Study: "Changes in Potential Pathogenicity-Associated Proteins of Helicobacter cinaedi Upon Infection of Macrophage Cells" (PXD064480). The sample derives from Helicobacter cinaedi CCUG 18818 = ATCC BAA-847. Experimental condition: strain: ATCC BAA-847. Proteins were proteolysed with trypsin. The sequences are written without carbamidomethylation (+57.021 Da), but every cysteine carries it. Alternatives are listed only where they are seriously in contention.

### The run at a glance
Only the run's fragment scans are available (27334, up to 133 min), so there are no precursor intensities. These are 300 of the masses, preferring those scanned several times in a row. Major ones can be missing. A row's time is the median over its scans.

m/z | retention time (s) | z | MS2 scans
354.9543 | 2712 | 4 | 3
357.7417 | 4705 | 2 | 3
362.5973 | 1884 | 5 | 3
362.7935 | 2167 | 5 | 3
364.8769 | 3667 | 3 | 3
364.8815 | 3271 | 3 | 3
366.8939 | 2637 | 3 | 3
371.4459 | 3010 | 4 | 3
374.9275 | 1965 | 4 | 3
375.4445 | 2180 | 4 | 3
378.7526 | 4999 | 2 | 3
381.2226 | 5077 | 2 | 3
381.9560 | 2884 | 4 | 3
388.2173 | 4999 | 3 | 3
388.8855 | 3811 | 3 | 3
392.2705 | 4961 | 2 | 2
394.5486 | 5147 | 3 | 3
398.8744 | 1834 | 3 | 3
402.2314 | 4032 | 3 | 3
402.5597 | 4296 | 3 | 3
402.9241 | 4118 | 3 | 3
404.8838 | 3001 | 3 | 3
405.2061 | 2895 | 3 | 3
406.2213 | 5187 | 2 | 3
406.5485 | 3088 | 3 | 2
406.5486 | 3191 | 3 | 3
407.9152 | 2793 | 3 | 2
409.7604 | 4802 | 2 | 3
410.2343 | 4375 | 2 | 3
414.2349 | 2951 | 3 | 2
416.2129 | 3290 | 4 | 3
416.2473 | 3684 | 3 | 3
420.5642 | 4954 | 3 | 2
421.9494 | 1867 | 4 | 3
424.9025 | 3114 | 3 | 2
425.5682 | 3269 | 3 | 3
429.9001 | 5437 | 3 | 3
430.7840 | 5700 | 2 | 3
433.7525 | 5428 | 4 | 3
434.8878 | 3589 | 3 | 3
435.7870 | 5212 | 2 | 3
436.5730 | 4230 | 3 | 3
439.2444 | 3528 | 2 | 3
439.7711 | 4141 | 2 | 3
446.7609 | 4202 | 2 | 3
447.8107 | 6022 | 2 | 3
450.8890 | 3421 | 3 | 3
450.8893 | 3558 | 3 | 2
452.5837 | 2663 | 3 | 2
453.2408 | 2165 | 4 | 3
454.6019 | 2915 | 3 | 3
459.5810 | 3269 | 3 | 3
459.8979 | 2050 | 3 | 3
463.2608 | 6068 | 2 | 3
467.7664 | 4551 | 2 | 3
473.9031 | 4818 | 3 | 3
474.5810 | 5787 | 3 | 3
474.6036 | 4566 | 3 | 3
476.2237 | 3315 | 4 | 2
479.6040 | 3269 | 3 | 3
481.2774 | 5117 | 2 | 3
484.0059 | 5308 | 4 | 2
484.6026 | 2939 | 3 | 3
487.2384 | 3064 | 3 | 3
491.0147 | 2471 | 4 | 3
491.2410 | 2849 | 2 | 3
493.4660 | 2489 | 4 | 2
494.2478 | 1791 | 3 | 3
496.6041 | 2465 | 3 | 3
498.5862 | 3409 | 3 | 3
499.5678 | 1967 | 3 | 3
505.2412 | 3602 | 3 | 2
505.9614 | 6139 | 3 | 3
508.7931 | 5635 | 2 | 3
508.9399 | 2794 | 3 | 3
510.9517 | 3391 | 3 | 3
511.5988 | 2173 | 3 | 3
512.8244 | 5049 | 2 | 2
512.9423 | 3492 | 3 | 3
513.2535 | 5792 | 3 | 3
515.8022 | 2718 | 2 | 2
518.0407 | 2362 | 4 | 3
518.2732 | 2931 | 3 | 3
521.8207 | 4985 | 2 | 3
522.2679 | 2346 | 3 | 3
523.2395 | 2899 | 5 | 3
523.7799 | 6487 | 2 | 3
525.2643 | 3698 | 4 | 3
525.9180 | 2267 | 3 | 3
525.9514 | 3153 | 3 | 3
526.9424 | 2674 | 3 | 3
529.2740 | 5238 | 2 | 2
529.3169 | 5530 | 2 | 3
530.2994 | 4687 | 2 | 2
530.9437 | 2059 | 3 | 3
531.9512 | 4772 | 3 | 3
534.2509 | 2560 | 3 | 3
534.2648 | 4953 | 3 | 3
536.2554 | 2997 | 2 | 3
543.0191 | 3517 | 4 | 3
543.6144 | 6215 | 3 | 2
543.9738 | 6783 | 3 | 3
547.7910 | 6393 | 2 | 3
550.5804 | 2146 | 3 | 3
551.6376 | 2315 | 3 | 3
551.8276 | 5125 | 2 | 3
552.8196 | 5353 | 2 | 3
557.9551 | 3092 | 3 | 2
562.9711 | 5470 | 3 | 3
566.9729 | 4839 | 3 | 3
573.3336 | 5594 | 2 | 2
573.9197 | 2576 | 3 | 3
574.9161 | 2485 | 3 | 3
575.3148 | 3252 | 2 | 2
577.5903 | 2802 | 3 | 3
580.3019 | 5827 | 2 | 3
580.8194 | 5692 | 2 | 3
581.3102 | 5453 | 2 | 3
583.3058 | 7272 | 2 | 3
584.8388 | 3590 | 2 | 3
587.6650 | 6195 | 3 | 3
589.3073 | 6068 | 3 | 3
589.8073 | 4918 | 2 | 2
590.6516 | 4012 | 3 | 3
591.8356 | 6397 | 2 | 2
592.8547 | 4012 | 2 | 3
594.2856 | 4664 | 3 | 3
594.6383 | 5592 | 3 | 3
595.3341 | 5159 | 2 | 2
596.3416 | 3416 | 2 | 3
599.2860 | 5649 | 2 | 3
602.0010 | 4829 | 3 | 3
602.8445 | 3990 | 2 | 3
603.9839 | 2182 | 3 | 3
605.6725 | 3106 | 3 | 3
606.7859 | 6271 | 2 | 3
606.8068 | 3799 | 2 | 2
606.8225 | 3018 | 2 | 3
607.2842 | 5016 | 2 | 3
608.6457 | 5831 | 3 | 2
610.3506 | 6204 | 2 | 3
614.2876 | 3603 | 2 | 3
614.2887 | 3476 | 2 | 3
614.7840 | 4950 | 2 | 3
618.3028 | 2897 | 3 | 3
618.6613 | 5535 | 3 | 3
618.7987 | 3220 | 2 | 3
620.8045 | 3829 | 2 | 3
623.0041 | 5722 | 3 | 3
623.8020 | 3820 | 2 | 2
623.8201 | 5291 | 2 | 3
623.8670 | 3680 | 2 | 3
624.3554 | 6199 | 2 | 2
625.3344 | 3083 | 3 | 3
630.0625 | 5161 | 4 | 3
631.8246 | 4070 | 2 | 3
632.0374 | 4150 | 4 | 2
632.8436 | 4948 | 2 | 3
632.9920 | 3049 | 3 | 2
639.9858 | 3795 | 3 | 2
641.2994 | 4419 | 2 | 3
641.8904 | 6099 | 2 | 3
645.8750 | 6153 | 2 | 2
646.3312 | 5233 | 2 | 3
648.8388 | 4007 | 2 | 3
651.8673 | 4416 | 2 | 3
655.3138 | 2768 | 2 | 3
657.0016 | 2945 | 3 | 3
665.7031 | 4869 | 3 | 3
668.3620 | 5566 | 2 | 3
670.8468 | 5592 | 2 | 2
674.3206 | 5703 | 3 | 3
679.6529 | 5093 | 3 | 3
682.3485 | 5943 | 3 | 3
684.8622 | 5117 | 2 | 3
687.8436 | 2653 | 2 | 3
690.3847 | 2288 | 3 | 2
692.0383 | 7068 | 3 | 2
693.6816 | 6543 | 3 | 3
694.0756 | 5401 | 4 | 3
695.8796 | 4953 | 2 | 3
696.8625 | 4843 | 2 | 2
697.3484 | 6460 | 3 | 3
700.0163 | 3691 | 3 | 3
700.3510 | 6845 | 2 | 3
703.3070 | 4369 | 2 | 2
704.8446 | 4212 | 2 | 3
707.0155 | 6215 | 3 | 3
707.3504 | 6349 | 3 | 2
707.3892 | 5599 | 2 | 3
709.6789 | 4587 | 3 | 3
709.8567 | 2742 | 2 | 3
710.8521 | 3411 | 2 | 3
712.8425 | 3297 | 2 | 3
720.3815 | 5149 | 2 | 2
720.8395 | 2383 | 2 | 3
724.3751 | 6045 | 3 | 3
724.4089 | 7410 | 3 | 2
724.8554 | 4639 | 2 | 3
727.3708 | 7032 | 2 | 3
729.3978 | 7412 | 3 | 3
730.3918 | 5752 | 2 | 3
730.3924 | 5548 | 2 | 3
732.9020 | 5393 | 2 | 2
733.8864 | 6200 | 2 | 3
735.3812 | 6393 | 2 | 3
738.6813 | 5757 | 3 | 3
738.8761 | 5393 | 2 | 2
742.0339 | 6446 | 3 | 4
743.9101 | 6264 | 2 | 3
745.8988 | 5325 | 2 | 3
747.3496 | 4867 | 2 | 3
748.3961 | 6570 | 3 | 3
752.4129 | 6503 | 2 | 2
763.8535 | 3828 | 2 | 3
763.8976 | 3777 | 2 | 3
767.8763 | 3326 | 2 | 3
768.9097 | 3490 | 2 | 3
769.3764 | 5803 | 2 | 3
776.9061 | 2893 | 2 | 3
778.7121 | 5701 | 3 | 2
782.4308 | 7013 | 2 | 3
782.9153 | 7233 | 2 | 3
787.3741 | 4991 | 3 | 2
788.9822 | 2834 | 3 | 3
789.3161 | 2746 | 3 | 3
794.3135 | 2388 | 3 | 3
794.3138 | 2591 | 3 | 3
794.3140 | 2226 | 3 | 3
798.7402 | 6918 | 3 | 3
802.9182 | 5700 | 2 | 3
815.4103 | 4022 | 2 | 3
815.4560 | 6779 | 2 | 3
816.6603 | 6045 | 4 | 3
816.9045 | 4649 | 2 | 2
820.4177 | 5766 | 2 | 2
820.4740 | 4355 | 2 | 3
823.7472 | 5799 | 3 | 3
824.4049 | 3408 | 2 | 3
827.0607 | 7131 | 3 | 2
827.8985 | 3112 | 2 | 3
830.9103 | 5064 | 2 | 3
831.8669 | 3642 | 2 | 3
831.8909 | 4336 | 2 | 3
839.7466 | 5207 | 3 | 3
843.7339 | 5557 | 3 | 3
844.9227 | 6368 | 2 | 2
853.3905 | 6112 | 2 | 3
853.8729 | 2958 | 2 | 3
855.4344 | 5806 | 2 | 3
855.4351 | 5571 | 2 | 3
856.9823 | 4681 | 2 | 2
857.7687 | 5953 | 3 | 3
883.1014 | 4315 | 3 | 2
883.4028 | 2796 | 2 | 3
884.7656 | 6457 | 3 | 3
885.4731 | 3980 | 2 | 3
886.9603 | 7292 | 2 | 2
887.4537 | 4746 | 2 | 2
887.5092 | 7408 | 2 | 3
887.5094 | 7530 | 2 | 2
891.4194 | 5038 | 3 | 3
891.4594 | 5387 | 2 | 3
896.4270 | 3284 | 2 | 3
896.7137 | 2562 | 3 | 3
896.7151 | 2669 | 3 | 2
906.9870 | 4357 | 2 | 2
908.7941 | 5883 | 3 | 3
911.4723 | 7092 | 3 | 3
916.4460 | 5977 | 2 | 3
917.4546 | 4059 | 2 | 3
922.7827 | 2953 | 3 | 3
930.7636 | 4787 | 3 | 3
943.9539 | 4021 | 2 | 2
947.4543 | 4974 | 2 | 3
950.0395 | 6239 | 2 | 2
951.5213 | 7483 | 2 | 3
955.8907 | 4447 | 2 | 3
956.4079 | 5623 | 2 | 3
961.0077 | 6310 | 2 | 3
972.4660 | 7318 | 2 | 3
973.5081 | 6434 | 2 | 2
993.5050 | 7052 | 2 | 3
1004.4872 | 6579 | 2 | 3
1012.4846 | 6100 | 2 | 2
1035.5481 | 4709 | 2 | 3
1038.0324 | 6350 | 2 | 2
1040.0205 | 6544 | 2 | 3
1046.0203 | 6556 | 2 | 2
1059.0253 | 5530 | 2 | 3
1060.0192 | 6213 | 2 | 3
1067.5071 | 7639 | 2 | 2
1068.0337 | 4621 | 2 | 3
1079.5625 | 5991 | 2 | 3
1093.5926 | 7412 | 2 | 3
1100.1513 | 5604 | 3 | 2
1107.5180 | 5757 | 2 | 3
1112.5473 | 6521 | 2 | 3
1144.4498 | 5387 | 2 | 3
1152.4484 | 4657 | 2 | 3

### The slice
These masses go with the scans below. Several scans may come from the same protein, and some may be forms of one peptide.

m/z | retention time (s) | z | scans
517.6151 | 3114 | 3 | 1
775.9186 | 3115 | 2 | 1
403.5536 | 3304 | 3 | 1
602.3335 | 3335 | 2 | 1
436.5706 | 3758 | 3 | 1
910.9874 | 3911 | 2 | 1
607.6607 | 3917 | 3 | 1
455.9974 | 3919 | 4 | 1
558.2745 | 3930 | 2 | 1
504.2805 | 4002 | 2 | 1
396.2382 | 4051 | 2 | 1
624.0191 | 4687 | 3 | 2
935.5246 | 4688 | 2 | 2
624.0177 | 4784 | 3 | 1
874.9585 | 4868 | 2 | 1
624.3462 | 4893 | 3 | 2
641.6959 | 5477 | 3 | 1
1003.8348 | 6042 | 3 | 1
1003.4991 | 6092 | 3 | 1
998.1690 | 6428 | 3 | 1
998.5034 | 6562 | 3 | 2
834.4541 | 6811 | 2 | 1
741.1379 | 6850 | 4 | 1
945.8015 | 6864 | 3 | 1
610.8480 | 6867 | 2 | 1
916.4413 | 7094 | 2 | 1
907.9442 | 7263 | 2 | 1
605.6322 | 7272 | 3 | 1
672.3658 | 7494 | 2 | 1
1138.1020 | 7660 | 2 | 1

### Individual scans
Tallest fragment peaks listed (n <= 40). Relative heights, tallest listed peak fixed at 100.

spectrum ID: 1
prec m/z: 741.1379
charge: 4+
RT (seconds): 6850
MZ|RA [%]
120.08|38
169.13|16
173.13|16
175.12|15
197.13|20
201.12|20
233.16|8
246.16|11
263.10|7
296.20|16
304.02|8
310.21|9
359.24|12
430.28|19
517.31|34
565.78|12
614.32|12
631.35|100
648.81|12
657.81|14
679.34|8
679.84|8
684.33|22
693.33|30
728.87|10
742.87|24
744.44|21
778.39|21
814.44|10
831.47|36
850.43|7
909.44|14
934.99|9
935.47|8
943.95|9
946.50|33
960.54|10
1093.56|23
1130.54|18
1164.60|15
Leading candidate: LSIPVIATQHMHDPSAVAFDSINSALAR
P(correct): 0.90
Matched peaks: 120.08 -> F immonium, 169.13 -> int PV-CO, 173.13 -> a2, 175.12 -> y1, 197.13 -> int PV, 201.12 -> b2, 246.16 -> y2, 263.10 -> int FD, 296.20 -> b3-H2O, 310.21 -> int IPV, 359.24 -> y3, 430.28 -> y4, 517.31 -> y5, 614.32 -> y6-NH3, 631.35 -> y6, 744.44 -> y7, 814.44 -> y8-NH3, 831.47 -> y8, 934.99 -> b18²⁺, 946.50 -> y9, 1093.56 -> y10, 1164.60 -> y11

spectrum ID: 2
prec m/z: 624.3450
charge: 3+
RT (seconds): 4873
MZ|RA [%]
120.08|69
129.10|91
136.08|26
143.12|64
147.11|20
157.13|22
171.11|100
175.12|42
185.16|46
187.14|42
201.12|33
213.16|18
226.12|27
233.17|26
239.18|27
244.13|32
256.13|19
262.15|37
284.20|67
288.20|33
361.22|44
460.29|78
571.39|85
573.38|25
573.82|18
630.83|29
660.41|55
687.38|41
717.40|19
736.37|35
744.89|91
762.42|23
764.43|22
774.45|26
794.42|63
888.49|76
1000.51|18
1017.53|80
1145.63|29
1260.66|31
Leading candidate: VAIVN[Deamidated]LDKENNSIVVSR
P(correct): 0.99
Matched peaks: 143.12 -> a2, 171.11 -> b2, 175.12 -> y1, 185.16 -> int IV-CO, 201.12 -> int SI, 213.16 -> int IV, 244.13 -> int DK, 262.15 -> y2, 284.20 -> b3, 361.22 -> y3, 460.29 -> y4, 573.38 -> y5, 630.83 -> y11²⁺, 660.41 -> y6, 687.38 -> y12²⁺, 736.37 -> y13-NH3²⁺, 744.89 -> y13²⁺, 774.45 -> y7, 794.42 -> y14²⁺, 888.49 -> y8, 1000.51 -> y9-NH3, 1017.53 -> y9, 1145.63 -> y10, 1260.66 -> y11

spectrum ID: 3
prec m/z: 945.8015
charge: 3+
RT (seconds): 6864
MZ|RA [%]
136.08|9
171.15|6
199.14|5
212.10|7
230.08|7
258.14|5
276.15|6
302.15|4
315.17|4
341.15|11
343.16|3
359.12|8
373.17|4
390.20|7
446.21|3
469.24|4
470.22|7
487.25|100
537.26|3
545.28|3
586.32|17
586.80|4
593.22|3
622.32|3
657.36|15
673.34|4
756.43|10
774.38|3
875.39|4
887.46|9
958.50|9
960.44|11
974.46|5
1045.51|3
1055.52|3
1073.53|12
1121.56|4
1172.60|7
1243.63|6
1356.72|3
Leading candidate: VVSGAMQTGEIVAINDEYAMVAVPNEK
P(correct): 0.99
Matched peaks: 136.08 -> Y immonium, 171.15 -> a2, 199.14 -> b2, 212.10 -> int PN, 230.08 -> int ND, 258.14 -> y2-H2O, 276.15 -> y2, 302.15 -> int AMV, 315.17 -> int VSGA, 341.15 -> int PNE, 343.16 -> int IND, 359.12 -> int NDE, 373.17 -> y3-NH3, 390.20 -> y3, 469.24 -> y4-H2O, 470.22 -> y4-NH3, 487.25 -> y4, 545.28 -> b6, 586.32 -> y5, 657.36 -> y6, 673.34 -> b7, 756.43 -> y7, 774.38 -> b8, 887.46 -> y8, 958.50 -> y9, 960.44 -> b10, 1055.52 -> b11-H2O, 1073.53 -> b11, 1121.56 -> y10, 1172.60 -> b12, 1243.63 -> b13, 1356.72 -> b14

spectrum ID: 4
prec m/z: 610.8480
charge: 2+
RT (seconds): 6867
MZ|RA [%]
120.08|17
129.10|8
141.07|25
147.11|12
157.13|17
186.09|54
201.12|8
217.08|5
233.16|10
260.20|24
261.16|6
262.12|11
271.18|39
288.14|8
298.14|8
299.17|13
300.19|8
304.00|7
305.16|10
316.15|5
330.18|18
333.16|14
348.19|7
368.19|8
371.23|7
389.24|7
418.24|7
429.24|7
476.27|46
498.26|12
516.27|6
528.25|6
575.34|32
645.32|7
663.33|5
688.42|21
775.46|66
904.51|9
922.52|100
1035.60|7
Leading candidate: GGAIFSIVSELK
P(correct): 0.99
Matched peaks: 120.08 -> F immonium, 129.10 -> y1-H2O, 147.11 -> y1, 186.09 -> b3, 201.12 -> int SI, 217.08 -> int SE, 233.16 -> int IF-CO, 260.20 -> y2, 261.16 -> int IF, 271.18 -> a4, 298.14 -> int VSE-H2O, 299.17 -> b4, 300.19 -> int SIV, 316.15 -> int VSE, 330.18 -> int IFS-H2O, 348.19 -> int IFS, 371.23 -> y3-H2O, 389.24 -> y3, 429.24 -> int IVSE, 476.27 -> y4, 575.34 -> y5, 688.42 -> y6, 775.46 -> y7, 904.51 -> y8-H2O, 922.52 -> y8, 1035.60 -> y9

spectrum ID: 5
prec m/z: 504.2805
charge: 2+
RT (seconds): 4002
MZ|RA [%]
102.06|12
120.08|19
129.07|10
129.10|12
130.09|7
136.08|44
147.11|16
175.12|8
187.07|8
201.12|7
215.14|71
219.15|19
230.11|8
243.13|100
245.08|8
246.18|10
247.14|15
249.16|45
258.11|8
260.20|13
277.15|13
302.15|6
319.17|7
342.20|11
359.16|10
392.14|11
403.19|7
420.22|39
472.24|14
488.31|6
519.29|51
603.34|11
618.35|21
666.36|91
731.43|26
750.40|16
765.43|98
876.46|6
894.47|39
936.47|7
Leading candidate: IEVFVTSGR
P(correct): 0.99
Matched peaks: 102.06 -> E immonium, 120.08 -> F immonium, 175.12 -> y1, 201.12 -> int VT, 215.14 -> a2, 219.15 -> int VF-CO, 243.13 -> b2, 247.14 -> int VF, 302.15 -> y3-NH3, 319.17 -> y3, 342.20 -> b3, 403.19 -> y4-NH3, 420.22 -> y4, 519.29 -> y5, 666.36 -> y6, 765.43 -> y7, 876.46 -> y8-H2O, 894.47 -> y8
Another precursor seems to contribute: AGEFDEIVK, 2+, precursor 504.26. Ions: 129.07 -> b2, 147.11 -> y1, 246.18 -> y2, 258.11 -> b3, 488.31 -> y4, 603.34 -> y5, 750.40 -> y6, 936.47 -> y8

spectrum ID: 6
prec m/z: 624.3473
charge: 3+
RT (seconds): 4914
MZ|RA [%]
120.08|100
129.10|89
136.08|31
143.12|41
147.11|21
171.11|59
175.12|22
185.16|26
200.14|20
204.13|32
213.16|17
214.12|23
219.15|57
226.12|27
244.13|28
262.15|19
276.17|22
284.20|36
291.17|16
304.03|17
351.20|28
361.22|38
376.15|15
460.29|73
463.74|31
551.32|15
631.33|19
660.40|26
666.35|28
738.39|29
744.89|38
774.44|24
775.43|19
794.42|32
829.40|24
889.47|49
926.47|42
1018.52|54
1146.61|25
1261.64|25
The same precursor as scan 2. A modification may sit on another residue here, which would move the fragments between the two sites. The peaks in common include scan 2's b3, y1, y2, y3, y4, y6, y13²⁺ and y14²⁺.
Leading candidate: VAIVNLDKENN[Deamidated]SIVVSR
P(correct): 0.55
Lower-ranked matches: VAIVNLDKEN[Deamidated]NSIVVSR (0.45)
Matched peaks for the first candidate: 143.12 -> a2, 171.11 -> b2, 175.12 -> y1, 185.16 -> int IV-CO, 213.16 -> int IV, 214.12 -> int VN, 244.13 -> int DK, 262.15 -> y2, 284.20 -> b3, 361.22 -> y3, 460.29 -> y4, 631.33 -> y11²⁺, 660.40 -> y6, 744.89 -> y13²⁺, 775.43 -> y7, 794.42 -> y14²⁺, 889.47 -> y8, 1018.52 -> y9, 1146.61 -> y10, 1261.64 -> y11

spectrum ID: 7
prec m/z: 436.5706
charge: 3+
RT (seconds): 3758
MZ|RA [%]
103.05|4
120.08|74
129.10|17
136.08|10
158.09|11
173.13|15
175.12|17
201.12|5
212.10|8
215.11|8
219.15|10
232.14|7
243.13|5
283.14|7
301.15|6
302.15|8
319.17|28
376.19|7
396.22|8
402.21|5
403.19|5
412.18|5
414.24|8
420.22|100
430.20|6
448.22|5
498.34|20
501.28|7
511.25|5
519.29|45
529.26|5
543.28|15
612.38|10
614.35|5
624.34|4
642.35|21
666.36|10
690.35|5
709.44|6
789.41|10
Compared with scan 5, the neutral mass is about 300.14 Da heavier. The peaks in common include scan 5's y1, y3, y4, y5 and y6. Shifted by that mass: scan 5's b2 to 543.28 (b5 here), b3 to 642.35 (b6 here).
Leading candidate: GDKIEVFVTSGR
P(correct): 0.99
Matched peaks: 120.08 -> F immonium, 158.09 -> y1-NH3, 173.13 -> int VT-CO, 175.12 -> y1, 201.12 -> int VT, 215.11 -> y2-NH3, 232.14 -> y2, 243.13 -> int IE, 283.14 -> b3-H2O, 301.15 -> b3, 302.15 -> y3-NH3, 319.17 -> y3, 396.22 -> b4-H2O, 402.21 -> y4-H2O, 403.19 -> y4-NH3, 414.24 -> b4, 420.22 -> y4, 501.28 -> y5-H2O, 519.29 -> y5, 543.28 -> b5, 614.35 -> a6, 624.34 -> b6-H2O, 642.35 -> b6, 666.36 -> y6, 789.41 -> b7

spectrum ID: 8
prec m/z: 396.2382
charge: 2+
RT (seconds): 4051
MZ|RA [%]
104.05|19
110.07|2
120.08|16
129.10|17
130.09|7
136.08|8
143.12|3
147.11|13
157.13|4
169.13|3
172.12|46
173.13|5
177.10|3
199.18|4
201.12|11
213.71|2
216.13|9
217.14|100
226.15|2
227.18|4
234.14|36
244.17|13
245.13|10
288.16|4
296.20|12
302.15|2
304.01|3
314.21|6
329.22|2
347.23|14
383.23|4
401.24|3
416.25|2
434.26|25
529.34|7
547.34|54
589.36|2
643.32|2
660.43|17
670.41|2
Leading candidate: MILSLSK
P(correct): 0.99
Matched peaks: 104.05 -> M immonium, 129.10 -> y1-H2O, 130.09 -> y1-NH3, 147.11 -> y1, 199.18 -> int IL-CO, 201.12 -> int LS, 216.13 -> y2-H2O, 217.14 -> a2, 227.18 -> int IL, 234.14 -> y2, 245.13 -> b2, 288.16 -> int SLS, 296.20 -> int ILS-H2O, 314.21 -> int ILS, 329.22 -> y3-H2O, 347.23 -> y3, 401.24 -> int LSLS, 416.25 -> y4-H2O, 434.26 -> y4, 529.34 -> y5-H2O, 547.34 -> y5, 660.43 -> y6

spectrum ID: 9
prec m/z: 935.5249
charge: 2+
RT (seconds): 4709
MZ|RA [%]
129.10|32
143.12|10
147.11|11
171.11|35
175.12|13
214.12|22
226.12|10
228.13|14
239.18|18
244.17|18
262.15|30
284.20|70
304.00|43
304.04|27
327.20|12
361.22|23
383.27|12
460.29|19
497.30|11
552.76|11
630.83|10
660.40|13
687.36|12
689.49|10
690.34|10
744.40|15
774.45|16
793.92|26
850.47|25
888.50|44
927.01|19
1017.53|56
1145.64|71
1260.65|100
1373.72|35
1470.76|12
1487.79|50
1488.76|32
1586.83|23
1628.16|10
Against scan 2, this peptide measures about 0.98 Da lighter. Shared peaks include that scan's y6, y7, y8, y9, y10, y11, y11²⁺ and y12²⁺. Moved by the same mass, divided by the ion's charge: that scan's y13²⁺ to 744.40, y14²⁺ to 793.92.
Leading candidate: VAIVNLDKENNSIVVSR
P(correct): 0.99
Matched peaks: 143.12 -> a2, 171.11 -> b2, 175.12 -> y1, 214.12 -> int VN, 228.13 -> int NL, 262.15 -> y2, 284.20 -> b3, 327.20 -> int IVN, 361.22 -> y3, 383.27 -> b4, 460.29 -> y4, 497.30 -> b5, 630.83 -> y11²⁺, 660.40 -> y6, 687.36 -> y12²⁺, 744.40 -> y13²⁺, 774.45 -> y7, 793.92 -> y14²⁺, 850.47 -> y15²⁺, 888.50 -> y8, 927.01 -> parent-NH3²⁺, 1017.53 -> y9, 1145.64 -> y10, 1260.65 -> y11, 1373.72 -> y12, 1470.76 -> y13-NH3, 1487.79 -> y13, 1586.83 -> y14

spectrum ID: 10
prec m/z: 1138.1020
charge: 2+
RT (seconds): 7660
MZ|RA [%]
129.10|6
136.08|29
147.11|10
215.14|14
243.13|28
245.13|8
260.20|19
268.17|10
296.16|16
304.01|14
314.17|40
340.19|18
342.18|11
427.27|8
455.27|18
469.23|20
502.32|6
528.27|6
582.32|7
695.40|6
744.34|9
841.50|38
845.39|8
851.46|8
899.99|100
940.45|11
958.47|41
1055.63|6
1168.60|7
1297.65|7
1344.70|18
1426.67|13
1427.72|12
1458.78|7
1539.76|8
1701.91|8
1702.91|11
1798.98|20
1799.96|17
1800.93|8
Leading candidate: ELAYPPFICETLPLEEILK
P(correct): 0.99
Matched peaks: 129.10 -> y1-H2O, 136.08 -> Y immonium, 147.11 -> y1, 215.14 -> a2, 243.13 -> b2, 245.13 -> int PF, 260.20 -> y2, 296.16 -> b3-H2O, 314.17 -> b3, 340.19 -> int PLE, 342.18 -> int PPF, 455.27 -> int PPFI, 469.23 -> int PLEE, 502.32 -> y4, 582.32 -> int PLEEI, 695.40 -> int PLEEIL, 744.34 -> int PPFICE, 841.50 -> y7, 851.46 -> y14²⁺, 899.99 -> y15²⁺, 1055.63 -> y9, 1344.70 -> y11, 1701.91 -> y14, 1702.91 -> y14 M+1

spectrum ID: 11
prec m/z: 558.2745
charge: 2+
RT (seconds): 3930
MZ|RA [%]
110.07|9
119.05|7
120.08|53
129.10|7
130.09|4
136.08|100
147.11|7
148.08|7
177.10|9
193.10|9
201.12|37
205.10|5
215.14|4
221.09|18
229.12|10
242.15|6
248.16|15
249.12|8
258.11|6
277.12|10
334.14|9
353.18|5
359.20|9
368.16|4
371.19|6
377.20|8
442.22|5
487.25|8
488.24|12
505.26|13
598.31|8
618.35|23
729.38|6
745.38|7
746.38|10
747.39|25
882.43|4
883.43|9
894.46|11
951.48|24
Leading candidate: unidentified
A peptide near this m/z would explain some peaks: YGFEIQETK, 2+, precursor 557.77. Ions: 147.11 -> y1, 221.09 -> b2, 248.16 -> y2, 368.16 -> b3, 377.20 -> y3, 505.26 -> y4, 618.35 -> y5, 747.39 -> y6, 894.46 -> y7, 951.48 -> y8

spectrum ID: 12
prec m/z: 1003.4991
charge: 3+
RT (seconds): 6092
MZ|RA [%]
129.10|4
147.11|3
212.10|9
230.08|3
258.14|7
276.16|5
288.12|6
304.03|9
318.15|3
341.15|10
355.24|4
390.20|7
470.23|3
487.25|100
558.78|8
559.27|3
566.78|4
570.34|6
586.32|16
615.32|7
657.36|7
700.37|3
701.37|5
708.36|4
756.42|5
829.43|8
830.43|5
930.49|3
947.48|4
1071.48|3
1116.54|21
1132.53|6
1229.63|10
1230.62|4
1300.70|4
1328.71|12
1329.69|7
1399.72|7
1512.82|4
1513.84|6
Leading candidate: RVVSGAMQTGEIVAINDEYAM[Oxidation]VAVPNEK at M+1
P(correct): 0.85
Lower-ranked matches: RVVSGAMQTGEIVAIN[Deamidated]DEYAM[Oxidation]VAVPNEK (0.15)
Matched peaks for the first candidate: 129.10 -> y1-H2O, 147.11 -> y1, 212.10 -> int PN, 230.08 -> int ND, 258.14 -> y2-H2O, 276.16 -> y2, 288.12 -> int TGE, 318.15 -> int AM[Oxidation]V, 341.15 -> int PNE, 355.24 -> b3, 390.20 -> y3, 470.23 -> y4-NH3, 487.25 -> y4, 558.78 -> b11²⁺, 570.34 -> b6, 586.32 -> y5, 615.32 -> b12²⁺, 657.36 -> y6, 700.37 -> b14²⁺, 701.37 -> b7, 756.42 -> y7, 829.43 -> b8, 930.49 -> b9, 1116.54 -> b11, 1229.63 -> b12, 1300.70 -> a13, 1328.71 -> b13, 1399.72 -> b14, 1512.82 -> b15

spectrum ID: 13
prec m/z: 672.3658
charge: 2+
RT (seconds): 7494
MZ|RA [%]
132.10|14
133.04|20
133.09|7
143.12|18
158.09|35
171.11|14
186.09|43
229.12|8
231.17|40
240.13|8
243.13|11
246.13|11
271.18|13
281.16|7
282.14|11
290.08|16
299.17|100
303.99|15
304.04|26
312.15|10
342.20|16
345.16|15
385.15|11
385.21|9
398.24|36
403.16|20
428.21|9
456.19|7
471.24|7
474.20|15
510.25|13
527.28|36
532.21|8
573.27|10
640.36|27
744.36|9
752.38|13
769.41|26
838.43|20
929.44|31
Leading candidate: NALVEIECIAVL
P(correct): 0.99
Matched peaks: 132.10 -> y1, 133.04 -> C(cam) immonium, 143.12 -> int AV-CO, 158.09 -> a2, 171.11 -> int AV, 186.09 -> b2, 229.12 -> int VE, 231.17 -> y2, 243.13 -> int EI, 271.18 -> a3, 281.16 -> b3-H2O, 282.14 -> b3-NH3, 290.08 -> int EC, 299.17 -> b3, 342.20 -> int LVE, 345.16 -> int CIA, 385.15 -> int IEC-H2O, 398.24 -> b4, 403.16 -> int IEC, 471.24 -> int VEIE, 474.20 -> int ECIA, 510.25 -> b5-NH3, 527.28 -> b5, 532.21 -> int EIEC, 640.36 -> b6, 752.38 -> b7-NH3, 769.41 -> b7, 929.44 -> b8

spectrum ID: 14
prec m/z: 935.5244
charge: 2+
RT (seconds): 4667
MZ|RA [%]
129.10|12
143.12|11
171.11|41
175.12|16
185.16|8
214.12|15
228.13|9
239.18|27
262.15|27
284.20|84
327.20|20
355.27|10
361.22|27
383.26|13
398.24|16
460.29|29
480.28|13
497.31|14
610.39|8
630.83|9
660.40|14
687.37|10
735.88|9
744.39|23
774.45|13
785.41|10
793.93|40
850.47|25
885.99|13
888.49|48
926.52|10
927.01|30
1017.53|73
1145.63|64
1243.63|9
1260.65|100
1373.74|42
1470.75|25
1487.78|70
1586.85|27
The same precursor as scan 9. Recurring here: that scan's y11²⁺, y12, y12²⁺, y13, y13²⁺, y14, y14²⁺ and y15²⁺.
Leading candidate: VAIVNLDKENNSIVVSR
P(correct): 0.99
Matched peaks: 143.12 -> a2, 171.11 -> b2, 175.12 -> y1, 214.12 -> int VN, 228.13 -> int NL, 262.15 -> y2, 284.20 -> b3, 327.20 -> int IVN, 355.27 -> a4, 361.22 -> y3, 383.26 -> b4, 398.24 -> int AIVN, 460.29 -> y4, 480.28 -> b5-NH3, 497.31 -> b5, 610.39 -> b6, 630.83 -> y11²⁺, 660.40 -> y6, 687.37 -> y12²⁺, 735.88 -> y13-NH3²⁺, 744.39 -> y13²⁺, 774.45 -> y7, 785.41 -> y14-NH3²⁺, 793.93 -> y14²⁺, 850.47 -> y15²⁺, 885.99 -> y16²⁺, 888.49 -> y8, 926.52 -> parent-H2O²⁺, 927.01 -> parent-NH3²⁺, 1017.53 -> y9, 1145.63 -> y10, 1243.63 -> y11-NH3, 1260.65 -> y11, 1373.74 -> y12, 1470.75 -> y13-NH3, 1487.78 -> y13, 1586.85 -> y14

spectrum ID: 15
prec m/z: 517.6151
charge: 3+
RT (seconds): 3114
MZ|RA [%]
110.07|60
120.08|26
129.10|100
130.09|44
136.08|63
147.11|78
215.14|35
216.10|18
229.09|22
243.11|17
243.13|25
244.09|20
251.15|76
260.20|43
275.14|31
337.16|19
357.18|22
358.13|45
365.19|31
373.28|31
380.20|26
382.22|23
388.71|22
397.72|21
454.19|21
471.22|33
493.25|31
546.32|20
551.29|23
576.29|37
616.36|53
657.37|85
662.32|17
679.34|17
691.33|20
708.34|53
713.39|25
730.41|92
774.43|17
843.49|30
Leading candidate: LHNQTNLNNELLK
P(correct): 0.99
Matched peaks: 110.07 -> H immonium, 129.10 -> y1-H2O, 130.09 -> y1-NH3, 147.11 -> y1, 215.14 -> int EL-CO, 216.10 -> int TN, 229.09 -> int NN, 243.11 -> int NQ, 243.13 -> int EL, 244.09 -> int NE, 251.15 -> b2, 260.20 -> y2, 357.18 -> int NEL, 358.13 -> int NNE, 365.19 -> b3, 373.28 -> y3, 471.22 -> int LNNE, 493.25 -> b4, 576.29 -> b5-H2O, 616.36 -> y5, 708.34 -> b6, 713.39 -> y6-NH3, 730.41 -> y6, 843.49 -> y7

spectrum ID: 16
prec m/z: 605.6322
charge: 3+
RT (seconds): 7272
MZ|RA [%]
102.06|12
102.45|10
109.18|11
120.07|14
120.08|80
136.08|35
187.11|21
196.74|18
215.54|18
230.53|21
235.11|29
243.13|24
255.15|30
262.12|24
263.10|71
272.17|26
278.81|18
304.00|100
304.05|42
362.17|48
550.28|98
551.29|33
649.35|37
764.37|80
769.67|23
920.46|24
Leading candidate: GGFILEYDGVDVFMPR
P(correct): 0.90
Matched peaks: 102.06 -> E immonium, 120.08 -> F immonium, 136.08 -> Y immonium, 243.13 -> int LE, 255.15 -> y2-NH3, 262.12 -> b3, 272.17 -> y2, 362.17 -> int DVF, 550.28 -> y4, 649.35 -> y5, 764.37 -> y6, 920.46 -> y8

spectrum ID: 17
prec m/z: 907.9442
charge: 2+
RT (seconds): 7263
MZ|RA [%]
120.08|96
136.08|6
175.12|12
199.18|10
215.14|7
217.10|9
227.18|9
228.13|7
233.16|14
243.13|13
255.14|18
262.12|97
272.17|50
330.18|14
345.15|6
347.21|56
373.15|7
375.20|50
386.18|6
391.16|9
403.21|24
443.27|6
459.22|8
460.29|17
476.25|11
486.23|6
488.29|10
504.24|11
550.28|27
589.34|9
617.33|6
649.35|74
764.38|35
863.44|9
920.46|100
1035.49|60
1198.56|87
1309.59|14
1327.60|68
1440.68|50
The same neutral mass as scan 16, at another charge and at about the same time. The peaks in common include that scan's b3, y2, y4, y5, y6 and y8.
Leading candidate: GGFILEYDGVDVFMPR
P(correct): 0.99
Matched peaks: 120.08 -> F immonium, 136.08 -> Y immonium, 175.12 -> y1, 199.18 -> int IL-CO, 215.14 -> int LE-CO, 227.18 -> int IL, 243.13 -> int LE, 255.14 -> y2-NH3, 262.12 -> b3, 272.17 -> y2, 347.21 -> a4, 375.20 -> b4, 386.18 -> y3-NH3, 403.21 -> y3, 460.29 -> a5, 488.29 -> b5, 550.28 -> y4, 589.34 -> a6, 617.33 -> b6, 649.35 -> y5, 764.38 -> y6, 863.44 -> y7, 920.46 -> y8, 1035.49 -> y9, 1198.56 -> y10, 1309.59 -> y11-H2O, 1327.60 -> y11, 1440.68 -> y12

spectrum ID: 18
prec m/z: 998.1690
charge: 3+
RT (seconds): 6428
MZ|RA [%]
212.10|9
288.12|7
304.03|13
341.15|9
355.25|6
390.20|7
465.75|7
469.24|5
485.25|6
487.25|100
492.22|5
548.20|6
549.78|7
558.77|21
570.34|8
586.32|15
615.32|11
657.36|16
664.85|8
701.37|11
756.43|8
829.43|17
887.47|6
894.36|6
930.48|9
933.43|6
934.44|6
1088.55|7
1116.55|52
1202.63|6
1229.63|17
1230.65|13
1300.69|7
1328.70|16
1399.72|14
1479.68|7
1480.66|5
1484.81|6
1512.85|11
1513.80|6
Leading candidate: RVVSGAMQTGEIVAINDEYAMVAVPNEK at M+1
P(correct): 0.95
Matched peaks: 212.10 -> int PN, 288.12 -> int TGE, 341.15 -> int PNE, 355.25 -> b3, 390.20 -> y3, 465.75 -> b9²⁺, 469.24 -> y4-H2O, 485.25 -> b10-H2O²⁺, 487.25 -> y4, 549.78 -> b11-H2O²⁺, 558.77 -> b11²⁺, 570.34 -> b6, 586.32 -> y5, 615.32 -> b12²⁺, 657.36 -> y6, 664.85 -> b13²⁺, 701.37 -> b7, 756.43 -> y7, 829.43 -> b8, 887.47 -> y8, 930.48 -> b9, 1088.55 -> a11, 1116.55 -> b11, 1229.63 -> b12, 1300.69 -> a13, 1328.70 -> b13, 1399.72 -> b14, 1479.68 -> y13

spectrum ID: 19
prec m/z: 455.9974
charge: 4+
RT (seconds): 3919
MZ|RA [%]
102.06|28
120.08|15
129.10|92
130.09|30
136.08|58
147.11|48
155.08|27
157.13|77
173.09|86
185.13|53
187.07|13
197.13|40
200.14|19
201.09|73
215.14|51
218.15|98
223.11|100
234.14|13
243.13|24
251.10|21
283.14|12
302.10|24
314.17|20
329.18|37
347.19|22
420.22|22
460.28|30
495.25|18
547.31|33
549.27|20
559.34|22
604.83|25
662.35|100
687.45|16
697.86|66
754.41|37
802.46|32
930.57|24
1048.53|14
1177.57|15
Leading candidate: IAELADDYKDKVIEAK
P(correct): 0.99
Matched peaks: 102.06 -> E immonium, 129.10 -> y1-H2O, 130.09 -> y1-NH3, 136.08 -> Y immonium, 147.11 -> y1, 157.13 -> a2, 173.09 -> int AE-CO, 185.13 -> b2, 187.07 -> int AD, 200.14 -> y2-H2O, 201.09 -> int AE, 215.14 -> int EL-CO, 218.15 -> y2, 243.13 -> int EL, 302.10 -> int ADD, 314.17 -> b3, 329.18 -> y3-H2O, 347.19 -> y3, 460.28 -> y4, 547.31 -> y9²⁺, 559.34 -> y5, 604.83 -> y10²⁺, 662.35 -> y11²⁺, 687.45 -> y6, 697.86 -> y12²⁺, 754.41 -> y13²⁺, 802.46 -> y7, 930.57 -> y8

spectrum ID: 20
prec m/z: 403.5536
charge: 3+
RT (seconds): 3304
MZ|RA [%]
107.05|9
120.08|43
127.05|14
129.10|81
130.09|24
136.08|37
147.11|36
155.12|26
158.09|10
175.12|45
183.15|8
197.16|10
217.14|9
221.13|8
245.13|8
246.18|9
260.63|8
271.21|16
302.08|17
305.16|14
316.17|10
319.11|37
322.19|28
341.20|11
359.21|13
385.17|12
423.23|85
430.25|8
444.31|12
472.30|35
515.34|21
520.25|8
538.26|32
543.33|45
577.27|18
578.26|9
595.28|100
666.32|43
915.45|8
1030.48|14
Leading candidate: KVMLAAGDTFR
P(correct): 0.99
Matched peaks: 120.08 -> F immonium, 158.09 -> y1-NH3, 175.12 -> y1, 217.14 -> int ML-CO, 245.13 -> int ML, 260.63 -> y4-H2O²⁺, 305.16 -> y2-NH3, 316.17 -> int MLA, 322.19 -> y2, 341.20 -> b3-H2O, 359.21 -> b3, 423.23 -> y3, 472.30 -> b4, 515.34 -> a5, 520.25 -> y4-H2O, 538.26 -> y4, 543.33 -> b5, 577.27 -> y5-H2O, 595.28 -> y5, 666.32 -> y6

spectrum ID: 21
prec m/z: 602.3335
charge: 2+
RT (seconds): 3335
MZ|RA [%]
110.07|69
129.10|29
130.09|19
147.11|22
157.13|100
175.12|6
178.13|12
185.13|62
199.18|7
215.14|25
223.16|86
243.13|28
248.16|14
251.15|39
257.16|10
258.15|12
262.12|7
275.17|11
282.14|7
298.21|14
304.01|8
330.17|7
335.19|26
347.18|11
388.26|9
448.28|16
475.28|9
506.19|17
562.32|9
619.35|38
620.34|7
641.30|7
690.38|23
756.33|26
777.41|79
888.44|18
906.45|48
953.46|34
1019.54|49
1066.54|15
Leading candidate: AILESAGSSLQK
P(correct): 0.99
Matched peaks: 129.10 -> y1-H2O, 130.09 -> y1-NH3, 147.11 -> y1, 157.13 -> a2, 185.13 -> b2, 215.14 -> int LE-CO, 243.13 -> int LE, 257.16 -> y2-H2O, 258.15 -> y2-NH3, 275.17 -> y2, 298.21 -> b3, 330.17 -> int LES, 388.26 -> y3, 475.28 -> y4, 562.32 -> y5, 619.35 -> y6, 690.38 -> y7, 777.41 -> y8, 888.44 -> y9-H2O, 906.45 -> y9, 1019.54 -> y10
Another precursor seems to contribute: HINFEDISTK, 2+, precursor 602.30. Ions: 248.16 -> y2, 251.15 -> b2, 335.19 -> y3, 448.28 -> y4, 641.30 -> b5, 756.33 -> b6, 953.46 -> y8, 1066.54 -> y9

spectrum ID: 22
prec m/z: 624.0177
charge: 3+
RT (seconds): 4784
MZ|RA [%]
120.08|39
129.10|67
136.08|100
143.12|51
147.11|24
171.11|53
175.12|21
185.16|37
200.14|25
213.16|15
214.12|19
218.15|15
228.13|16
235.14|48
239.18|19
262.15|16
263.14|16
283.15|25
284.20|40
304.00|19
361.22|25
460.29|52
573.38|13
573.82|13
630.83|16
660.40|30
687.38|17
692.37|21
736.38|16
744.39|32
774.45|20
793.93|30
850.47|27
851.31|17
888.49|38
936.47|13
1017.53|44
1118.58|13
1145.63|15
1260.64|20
The same neutral mass as scan 14, at another charge, but 2 min later. Shared peaks include that scan's y9, y10, y11, y11²⁺, y12²⁺, y13²⁺, y14²⁺ and y15²⁺.
Leading candidate: VAIVNLDKENNSIVVSR
P(correct): 0.99
Matched peaks: 143.12 -> a2, 171.11 -> b2, 175.12 -> y1, 185.16 -> int IV-CO, 200.14 -> int NL-CO, 213.16 -> int IV, 214.12 -> int VN, 228.13 -> int NL, 262.15 -> y2, 284.20 -> b3, 361.22 -> y3, 460.29 -> y4, 573.38 -> y5, 630.83 -> y11²⁺, 660.40 -> y6, 687.38 -> y12²⁺, 744.39 -> y13²⁺, 774.45 -> y7, 793.93 -> y14²⁺, 850.47 -> y15²⁺, 888.49 -> y8, 1017.53 -> y9, 1145.63 -> y10, 1260.64 -> y11

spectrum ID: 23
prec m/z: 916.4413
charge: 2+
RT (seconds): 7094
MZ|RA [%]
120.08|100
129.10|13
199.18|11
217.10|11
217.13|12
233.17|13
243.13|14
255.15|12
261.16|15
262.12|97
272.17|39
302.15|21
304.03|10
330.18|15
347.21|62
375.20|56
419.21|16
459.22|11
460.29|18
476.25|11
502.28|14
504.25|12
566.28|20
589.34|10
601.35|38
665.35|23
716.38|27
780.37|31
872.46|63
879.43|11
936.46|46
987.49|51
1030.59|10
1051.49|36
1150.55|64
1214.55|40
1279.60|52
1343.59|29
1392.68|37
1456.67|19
Leading candidate: GGFILEYDGVDVFM[Oxidation]PR at M+1
P(correct): 0.99
Matched peaks: 120.08 -> F immonium, 233.17 -> int FI-CO, 243.13 -> int LE, 255.15 -> y2-NH3, 261.16 -> int FI, 262.12 -> b3, 272.17 -> y2, 347.21 -> a4, 375.20 -> b4, 419.21 -> y3, 502.28 -> y4-CH4SO, 566.28 -> y4, 601.35 -> y5-CH4SO, 665.35 -> y5, 716.38 -> y6-CH4SO, 780.37 -> y6, 872.46 -> y8-CH4SO, 879.43 -> y7, 936.46 -> y8, 987.49 -> y9-CH4SO, 1150.55 -> y10-CH4SO, 1214.55 -> y10, 1279.60 -> y11-CH4SO, 1343.59 -> y11, 1392.68 -> y12-CH4SO, 1456.67 -> y12

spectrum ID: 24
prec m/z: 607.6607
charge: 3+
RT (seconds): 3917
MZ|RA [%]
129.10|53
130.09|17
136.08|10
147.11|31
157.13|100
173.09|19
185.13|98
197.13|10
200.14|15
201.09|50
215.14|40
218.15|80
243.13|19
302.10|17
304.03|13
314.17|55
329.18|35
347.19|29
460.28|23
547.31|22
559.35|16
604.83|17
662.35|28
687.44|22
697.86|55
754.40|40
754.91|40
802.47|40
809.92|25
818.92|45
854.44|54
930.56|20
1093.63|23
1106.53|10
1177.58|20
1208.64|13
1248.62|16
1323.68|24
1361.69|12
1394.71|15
The same neutral mass as scan 19, in a different charge state and at about the same time. The peaks in common include scan 19's y6, y7, y8, y9²⁺, y10²⁺, y11²⁺, y12²⁺ and y13²⁺.
Leading candidate: IAELADDYKDKVIEAK
P(correct): 0.99
Matched peaks: 129.10 -> y1-H2O, 130.09 -> y1-NH3, 136.08 -> Y immonium, 147.11 -> y1, 157.13 -> a2, 173.09 -> int AE-CO, 185.13 -> b2, 200.14 -> y2-H2O, 201.09 -> int AE, 215.14 -> int EL-CO, 218.15 -> y2, 243.13 -> int EL, 302.10 -> int ADD, 314.17 -> b3, 329.18 -> y3-H2O, 347.19 -> y3, 460.28 -> y4, 547.31 -> y9²⁺, 559.35 -> y5, 604.83 -> y10²⁺, 662.35 -> y11²⁺, 687.44 -> y6, 697.86 -> y12²⁺, 754.40 -> y13²⁺, 754.91 -> y13²⁺ M+1, 802.47 -> y7, 809.92 -> y14-H2O²⁺, 818.92 -> y14²⁺, 854.44 -> y15²⁺, 930.56 -> y8, 1093.63 -> y9, 1208.64 -> y10, 1323.68 -> y11, 1361.69 -> b12, 1394.71 -> y12

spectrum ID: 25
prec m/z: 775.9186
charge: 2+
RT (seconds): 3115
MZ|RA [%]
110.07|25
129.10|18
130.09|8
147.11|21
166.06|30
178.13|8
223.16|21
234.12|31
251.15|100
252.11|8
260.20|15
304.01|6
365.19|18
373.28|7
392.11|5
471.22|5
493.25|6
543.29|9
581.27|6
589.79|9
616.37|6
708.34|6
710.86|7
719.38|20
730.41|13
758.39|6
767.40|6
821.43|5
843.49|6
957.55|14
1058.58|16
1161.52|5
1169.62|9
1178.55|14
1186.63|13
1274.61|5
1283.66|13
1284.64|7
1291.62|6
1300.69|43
The same neutral mass as scan 15, at another charge and at about the same time. The peaks in common include scan 15's b4, b6, y1, y2, y3, y5, y6 and y7.
Leading candidate: LHNQTNLNNELLK
P(correct): 0.99
Matched peaks: 110.07 -> H immonium, 129.10 -> y1-H2O, 130.09 -> y1-NH3, 147.11 -> y1, 223.16 -> a2, 251.15 -> b2, 252.11 -> int HN, 260.20 -> y2, 365.19 -> b3, 373.28 -> y3, 471.22 -> int LNNE, 493.25 -> b4, 581.27 -> b10-NH3²⁺, 589.79 -> b10²⁺, 616.37 -> y5, 708.34 -> b6, 710.86 -> y12-NH3²⁺, 719.38 -> y12²⁺, 730.41 -> y6, 767.40 -> parent-NH3²⁺, 821.43 -> b7, 843.49 -> y7, 957.55 -> y8, 1058.58 -> y9, 1161.52 -> b10-NH3, 1169.62 -> y10-NH3, 1178.55 -> b10, 1186.63 -> y10, 1274.61 -> b11-NH3, 1283.66 -> y11-NH3, 1291.62 -> b11, 1300.69 -> y11

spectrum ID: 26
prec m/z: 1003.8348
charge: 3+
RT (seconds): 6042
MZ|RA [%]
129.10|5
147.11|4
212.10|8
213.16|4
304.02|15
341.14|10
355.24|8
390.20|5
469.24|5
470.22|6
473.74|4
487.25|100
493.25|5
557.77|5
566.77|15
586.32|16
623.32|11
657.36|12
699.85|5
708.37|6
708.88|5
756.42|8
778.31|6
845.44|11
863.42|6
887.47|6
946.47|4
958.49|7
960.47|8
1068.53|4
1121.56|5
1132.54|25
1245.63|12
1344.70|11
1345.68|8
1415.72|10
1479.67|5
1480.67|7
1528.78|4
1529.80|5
Leading candidate: RVVSGAM[Oxidation]QTGEIVAINDEYAMVAVPNEK at M+2
P(correct): 0.95
Matched peaks: 129.10 -> y1-H2O, 147.11 -> y1, 212.10 -> int PN, 213.16 -> int IV, 341.14 -> int PNE, 355.24 -> b3, 390.20 -> y3, 469.24 -> y4-H2O, 470.22 -> y4-NH3, 473.74 -> b9²⁺, 487.25 -> y4, 493.25 -> b10-H2O²⁺, 557.77 -> b11-H2O²⁺, 566.77 -> b11²⁺, 586.32 -> y5, 623.32 -> b12²⁺, 657.36 -> y6, 699.85 -> b14-NH3²⁺, 708.37 -> b14²⁺, 756.42 -> y7, 887.47 -> y8, 946.47 -> b9, 958.49 -> y9, 1121.56 -> y10, 1132.54 -> b11, 1245.63 -> b12, 1344.70 -> b13, 1415.72 -> b14, 1479.67 -> y13, 1480.67 -> y13 M+1

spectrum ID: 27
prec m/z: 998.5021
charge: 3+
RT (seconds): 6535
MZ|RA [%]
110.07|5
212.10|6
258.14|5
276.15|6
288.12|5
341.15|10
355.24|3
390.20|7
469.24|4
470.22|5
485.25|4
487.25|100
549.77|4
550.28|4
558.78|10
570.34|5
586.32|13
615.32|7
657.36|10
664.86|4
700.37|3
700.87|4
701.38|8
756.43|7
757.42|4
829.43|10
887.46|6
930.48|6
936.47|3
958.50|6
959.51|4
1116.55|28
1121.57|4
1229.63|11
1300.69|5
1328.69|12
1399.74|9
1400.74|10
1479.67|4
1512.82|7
Leading candidate: RVVSGAMQTGEIVAINDEYAMVAVPNEK at M+2
P(correct): 0.95
Matched peaks: 212.10 -> int PN, 258.14 -> y2-H2O, 276.15 -> y2, 288.12 -> int TGE, 341.15 -> int PNE, 355.24 -> b3, 390.20 -> y3, 469.24 -> y4-H2O, 470.22 -> y4-NH3, 485.25 -> b10-H2O²⁺, 487.25 -> y4, 549.77 -> b11-H2O²⁺, 550.28 -> b11-H2O²⁺ M+1, 558.78 -> b11²⁺, 570.34 -> b6, 586.32 -> y5, 615.32 -> b12²⁺, 657.36 -> y6, 664.86 -> b13²⁺, 700.37 -> b14²⁺, 700.87 -> b14²⁺ M+1, 701.38 -> b7, 756.43 -> y7, 829.43 -> b8, 887.46 -> y8, 930.48 -> b9, 958.50 -> y9, 1116.55 -> b11, 1121.57 -> y10, 1229.63 -> b12, 1328.69 -> b13, 1399.74 -> b14, 1400.74 -> b14 M+1, 1479.67 -> y13, 1512.82 -> b15

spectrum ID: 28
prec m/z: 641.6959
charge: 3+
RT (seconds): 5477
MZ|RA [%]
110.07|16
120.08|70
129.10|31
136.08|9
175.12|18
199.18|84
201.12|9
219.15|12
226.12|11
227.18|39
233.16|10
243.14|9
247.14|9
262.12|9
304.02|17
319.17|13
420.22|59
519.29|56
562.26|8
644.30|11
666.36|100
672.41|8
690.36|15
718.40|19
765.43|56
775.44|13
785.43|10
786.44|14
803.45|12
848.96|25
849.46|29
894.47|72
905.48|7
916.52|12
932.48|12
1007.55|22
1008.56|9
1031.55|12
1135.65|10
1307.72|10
Against scan 7, the neutral mass is about 615.38 Da heavier. Shared peaks include that scan's y1, y3, y4, y5 and y6. Shifted by that mass: scan 7's b3 to 916.52 (b8 here).
Leading candidate: LLFNKGDKIEVFVTSGR
P(correct): 0.99
Matched peaks: 120.08 -> F immonium, 175.12 -> y1, 199.18 -> a2, 201.12 -> int VT, 219.15 -> int VF-CO, 227.18 -> b2, 247.14 -> int VF, 262.12 -> int FN, 319.17 -> y3, 420.22 -> y4, 519.29 -> y5, 666.36 -> y6, 718.40 -> y13²⁺, 765.43 -> y7, 848.96 -> y15²⁺, 849.46 -> y15²⁺ M+1, 894.47 -> y8, 916.52 -> b8, 1007.55 -> y9, 1135.65 -> y10

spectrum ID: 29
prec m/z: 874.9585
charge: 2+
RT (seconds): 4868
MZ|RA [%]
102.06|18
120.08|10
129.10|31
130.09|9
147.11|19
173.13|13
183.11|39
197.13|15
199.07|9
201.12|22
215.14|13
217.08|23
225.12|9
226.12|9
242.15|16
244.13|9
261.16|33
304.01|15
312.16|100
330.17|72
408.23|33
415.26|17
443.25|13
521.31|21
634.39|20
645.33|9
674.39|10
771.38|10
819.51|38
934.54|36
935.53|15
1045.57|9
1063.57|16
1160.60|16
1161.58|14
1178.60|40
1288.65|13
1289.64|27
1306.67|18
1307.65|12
Leading candidate: LSEIQDEN[Deamidated]GKLLFNK
P(correct): 0.99
Matched peaks: 102.06 -> E immonium, 120.08 -> F immonium, 129.10 -> y1-H2O, 130.09 -> y1-NH3, 147.11 -> y1, 173.13 -> a2, 183.11 -> b2-H2O, 199.07 -> int SE-H2O, 201.12 -> b2, 217.08 -> int SE, 242.15 -> int IQ, 244.13 -> y2-NH3, 261.16 -> y2, 312.16 -> b3-H2O, 330.17 -> b3, 408.23 -> y3, 415.26 -> a4, 443.25 -> b4, 521.31 -> y4, 634.39 -> y5, 645.33 -> y11-NH3²⁺, 819.51 -> y7, 934.54 -> y8, 1045.57 -> y9-H2O, 1063.57 -> y9, 1160.60 -> y10-H2O, 1161.58 -> y10-NH3, 1178.60 -> y10, 1288.65 -> y11-H2O, 1289.64 -> y11-NH3, 1306.67 -> y11

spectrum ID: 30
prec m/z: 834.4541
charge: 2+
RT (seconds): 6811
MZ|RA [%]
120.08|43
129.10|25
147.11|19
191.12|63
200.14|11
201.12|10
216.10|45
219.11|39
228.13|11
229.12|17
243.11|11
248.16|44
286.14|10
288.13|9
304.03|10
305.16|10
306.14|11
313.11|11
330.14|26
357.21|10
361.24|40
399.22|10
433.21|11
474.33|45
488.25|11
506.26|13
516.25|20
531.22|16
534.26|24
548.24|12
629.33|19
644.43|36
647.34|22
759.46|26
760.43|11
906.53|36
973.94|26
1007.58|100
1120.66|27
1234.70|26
Leading candidate: AFSQNITFDGIIITK
P(correct): 0.99
Matched peaks: 120.08 -> F immonium, 129.10 -> y1-H2O, 147.11 -> y1, 191.12 -> a2, 200.14 -> int NI-CO, 216.10 -> int SQ, 219.11 -> b2, 228.13 -> int NI, 243.11 -> int QN, 248.16 -> y2, 286.14 -> int DGI, 288.13 -> b3-H2O, 306.14 -> b3, 330.14 -> int SQN, 361.24 -> y3, 399.22 -> int DGII, 433.21 -> int FDGI, 474.33 -> y4, 531.22 -> b5-NH3, 548.24 -> b5, 644.43 -> y6, 759.46 -> y7, 906.53 -> y8, 1007.58 -> y9, 1120.66 -> y10, 1234.70 -> y11

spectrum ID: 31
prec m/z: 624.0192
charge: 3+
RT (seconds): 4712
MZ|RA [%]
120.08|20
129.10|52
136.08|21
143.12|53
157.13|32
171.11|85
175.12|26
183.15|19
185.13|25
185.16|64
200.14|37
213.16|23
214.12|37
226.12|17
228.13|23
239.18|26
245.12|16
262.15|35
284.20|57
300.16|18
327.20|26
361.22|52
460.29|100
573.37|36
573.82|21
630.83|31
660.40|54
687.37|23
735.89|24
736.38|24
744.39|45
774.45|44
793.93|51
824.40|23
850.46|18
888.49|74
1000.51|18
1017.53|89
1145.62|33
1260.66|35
The same neutral mass as scan 9, at another charge and at about the same time. Recurring here: scan 9's y9, y10, y11, y11²⁺, y12²⁺, y13²⁺, y14²⁺ and y15²⁺.
Leading candidate: VAIVNLDKENNSIVVSR
P(correct): 0.99
Matched peaks: 143.12 -> a2, 157.13 -> int AI-CO, 171.11 -> b2, 175.12 -> y1, 185.13 -> int AI, 185.16 -> int IV-CO, 200.14 -> int NL-CO, 213.16 -> int IV, 214.12 -> int VN, 228.13 -> int NL, 245.12 -> y2-NH3, 262.15 -> y2, 284.20 -> b3, 327.20 -> int IVN, 361.22 -> y3, 460.29 -> y4, 573.37 -> y5, 630.83 -> y11²⁺, 660.40 -> y6, 687.37 -> y12²⁺, 735.89 -> y13-NH3²⁺, 744.39 -> y13²⁺, 774.45 -> y7, 793.93 -> y14²⁺, 850.46 -> y15²⁺, 888.49 -> y8, 1000.51 -> y9-NH3, 1017.53 -> y9, 1145.62 -> y10, 1260.66 -> y11

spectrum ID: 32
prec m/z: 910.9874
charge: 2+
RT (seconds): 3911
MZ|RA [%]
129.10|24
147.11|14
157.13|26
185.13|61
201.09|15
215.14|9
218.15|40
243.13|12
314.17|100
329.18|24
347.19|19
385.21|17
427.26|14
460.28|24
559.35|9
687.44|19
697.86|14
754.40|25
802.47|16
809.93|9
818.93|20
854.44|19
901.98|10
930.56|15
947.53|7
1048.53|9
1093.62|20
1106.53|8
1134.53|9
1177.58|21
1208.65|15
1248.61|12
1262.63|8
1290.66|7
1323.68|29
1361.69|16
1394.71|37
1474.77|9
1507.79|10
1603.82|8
The same neutral mass as scan 24, at another charge and at about the same time. Recurring here: that scan's y9, y10, y11, y12, y12²⁺, y13²⁺, y14²⁺ and y15²⁺.
Leading candidate: IAELADDYKDKVIEAK
P(correct): 0.99
Matched peaks: 129.10 -> y1-H2O, 147.11 -> y1, 157.13 -> a2, 185.13 -> b2, 201.09 -> int AE, 215.14 -> int EL-CO, 218.15 -> y2, 243.13 -> int EL, 314.17 -> b3, 329.18 -> y3-H2O, 347.19 -> y3, 385.21 -> int AELA, 427.26 -> b4, 460.28 -> y4, 559.35 -> y5, 687.44 -> y6, 697.86 -> y12²⁺, 754.40 -> y13²⁺, 802.47 -> y7, 809.93 -> y14-H2O²⁺, 818.93 -> y14²⁺, 854.44 -> y15²⁺, 901.98 -> parent-H2O²⁺, 930.56 -> y8, 1093.62 -> y9, 1134.53 -> b10, 1208.65 -> y10, 1262.63 -> b11, 1323.68 -> y11, 1361.69 -> b12, 1394.71 -> y12, 1474.77 -> b13, 1507.79 -> y13, 1603.82 -> b14

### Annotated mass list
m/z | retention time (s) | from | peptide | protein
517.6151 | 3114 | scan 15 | LHNQTNLNNELLK | ftsY
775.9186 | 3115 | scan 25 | LHNQTNLNNELLK | ftsY
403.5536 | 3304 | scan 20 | KVMLAAGDTFR | ftsY
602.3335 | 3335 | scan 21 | AILESAGSSLQK | Endoribonuclease L-PSP (A0AAI8QFZ6)
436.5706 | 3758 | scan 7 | GDKIEVFVTSGR | rpsA
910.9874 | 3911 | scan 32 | IAELADDYKDKVIEAK | rpsA
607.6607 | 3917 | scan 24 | IAELADDYKDKVIEAK | rpsA
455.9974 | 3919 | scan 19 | IAELADDYKDKVIEAK | rpsA
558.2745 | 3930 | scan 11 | no label | -
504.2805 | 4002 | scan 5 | IEVFVTSGR | rpsA
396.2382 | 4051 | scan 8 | MILSLSK | ftsY
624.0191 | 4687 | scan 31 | VAIVNLDKENNSIVVSR | rpsA
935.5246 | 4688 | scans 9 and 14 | VAIVNLDKENNSIVVSR | rpsA
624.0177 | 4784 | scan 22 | VAIVNLDKENNSIVVSR | rpsA
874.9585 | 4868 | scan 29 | LSEIQDEN[Deamidated]GKLLFNK | rpsA
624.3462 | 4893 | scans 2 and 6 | VAIVN[Deamidated]LDKENNSIVVSR | rpsA
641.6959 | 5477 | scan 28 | LLFNKGDKIEVFVTSGR | rpsA
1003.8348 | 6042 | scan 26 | RVVSGAM[Oxidation]QTGEIVAINDEYAMVAVPNEK at M+2 | rpsA
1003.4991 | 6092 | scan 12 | RVVSGAMQTGEIVAINDEYAM[Oxidation]VAVPNEK at M+1 | rpsA
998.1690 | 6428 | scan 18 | RVVSGAMQTGEIVAINDEYAMVAVPNEK at M+1 | rpsA
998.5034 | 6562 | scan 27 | RVVSGAMQTGEIVAINDEYAMVAVPNEK at M+2 | rpsA
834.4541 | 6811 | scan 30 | AFSQNITFDGIIITK | ftsY
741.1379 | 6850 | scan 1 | LSIPVIATQHMHDPSAVAFDSINSALAR | ftsY
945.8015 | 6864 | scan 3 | VVSGAMQTGEIVAINDEYAMVAVPNEK | rpsA
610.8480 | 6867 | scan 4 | GGAIFSIVSELK | ftsY
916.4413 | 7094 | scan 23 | GGFILEYDGVDVFM[Oxidation]PR at M+1 | rpsA
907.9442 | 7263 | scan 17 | GGFILEYDGVDVFMPR | rpsA
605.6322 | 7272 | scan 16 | GGFILEYDGVDVFMPR | rpsA
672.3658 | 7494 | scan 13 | NALVEIECIAVL | Endoribonuclease L-PSP (A0AAI8QFZ6)
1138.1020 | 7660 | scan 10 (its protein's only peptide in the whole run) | ELAYPPFICETLPLEEILK | MnmC-like methyltransferase domain-containing protein (A0AAI8MMI3) (rests on one peptide)

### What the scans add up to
- Scans 1, 4, 8, 15, 20, 25 and 30: 6 peptides of Signal recognition particle receptor FtsY (ftsY, A0AAI8ML72). These scans cover residues 1-7, 116-126, 140-167, 180-192, 226-240 and 247-258 of its 290 residues.
- Scans 2, 3, 5, 6, 7, 9, 12, 14, 16, 17, 18, 19, 22, 23, 24, 26, 27, 28, 29, 31 and 32: 9 peptides of Ribosomal protein S1 (rpsA, A0AAI8MLW1). These scans cover residues 26-53, 60-86, 106-121, 128-143 and 161-177 of its 550 residues.
- Scans 13 and 21: 2 peptides of Endoribonuclease L-PSP (HCBAA847_0888, A0AAI8QFZ6). These scans cover residues 61-72 and 115-126 of its 126 residues.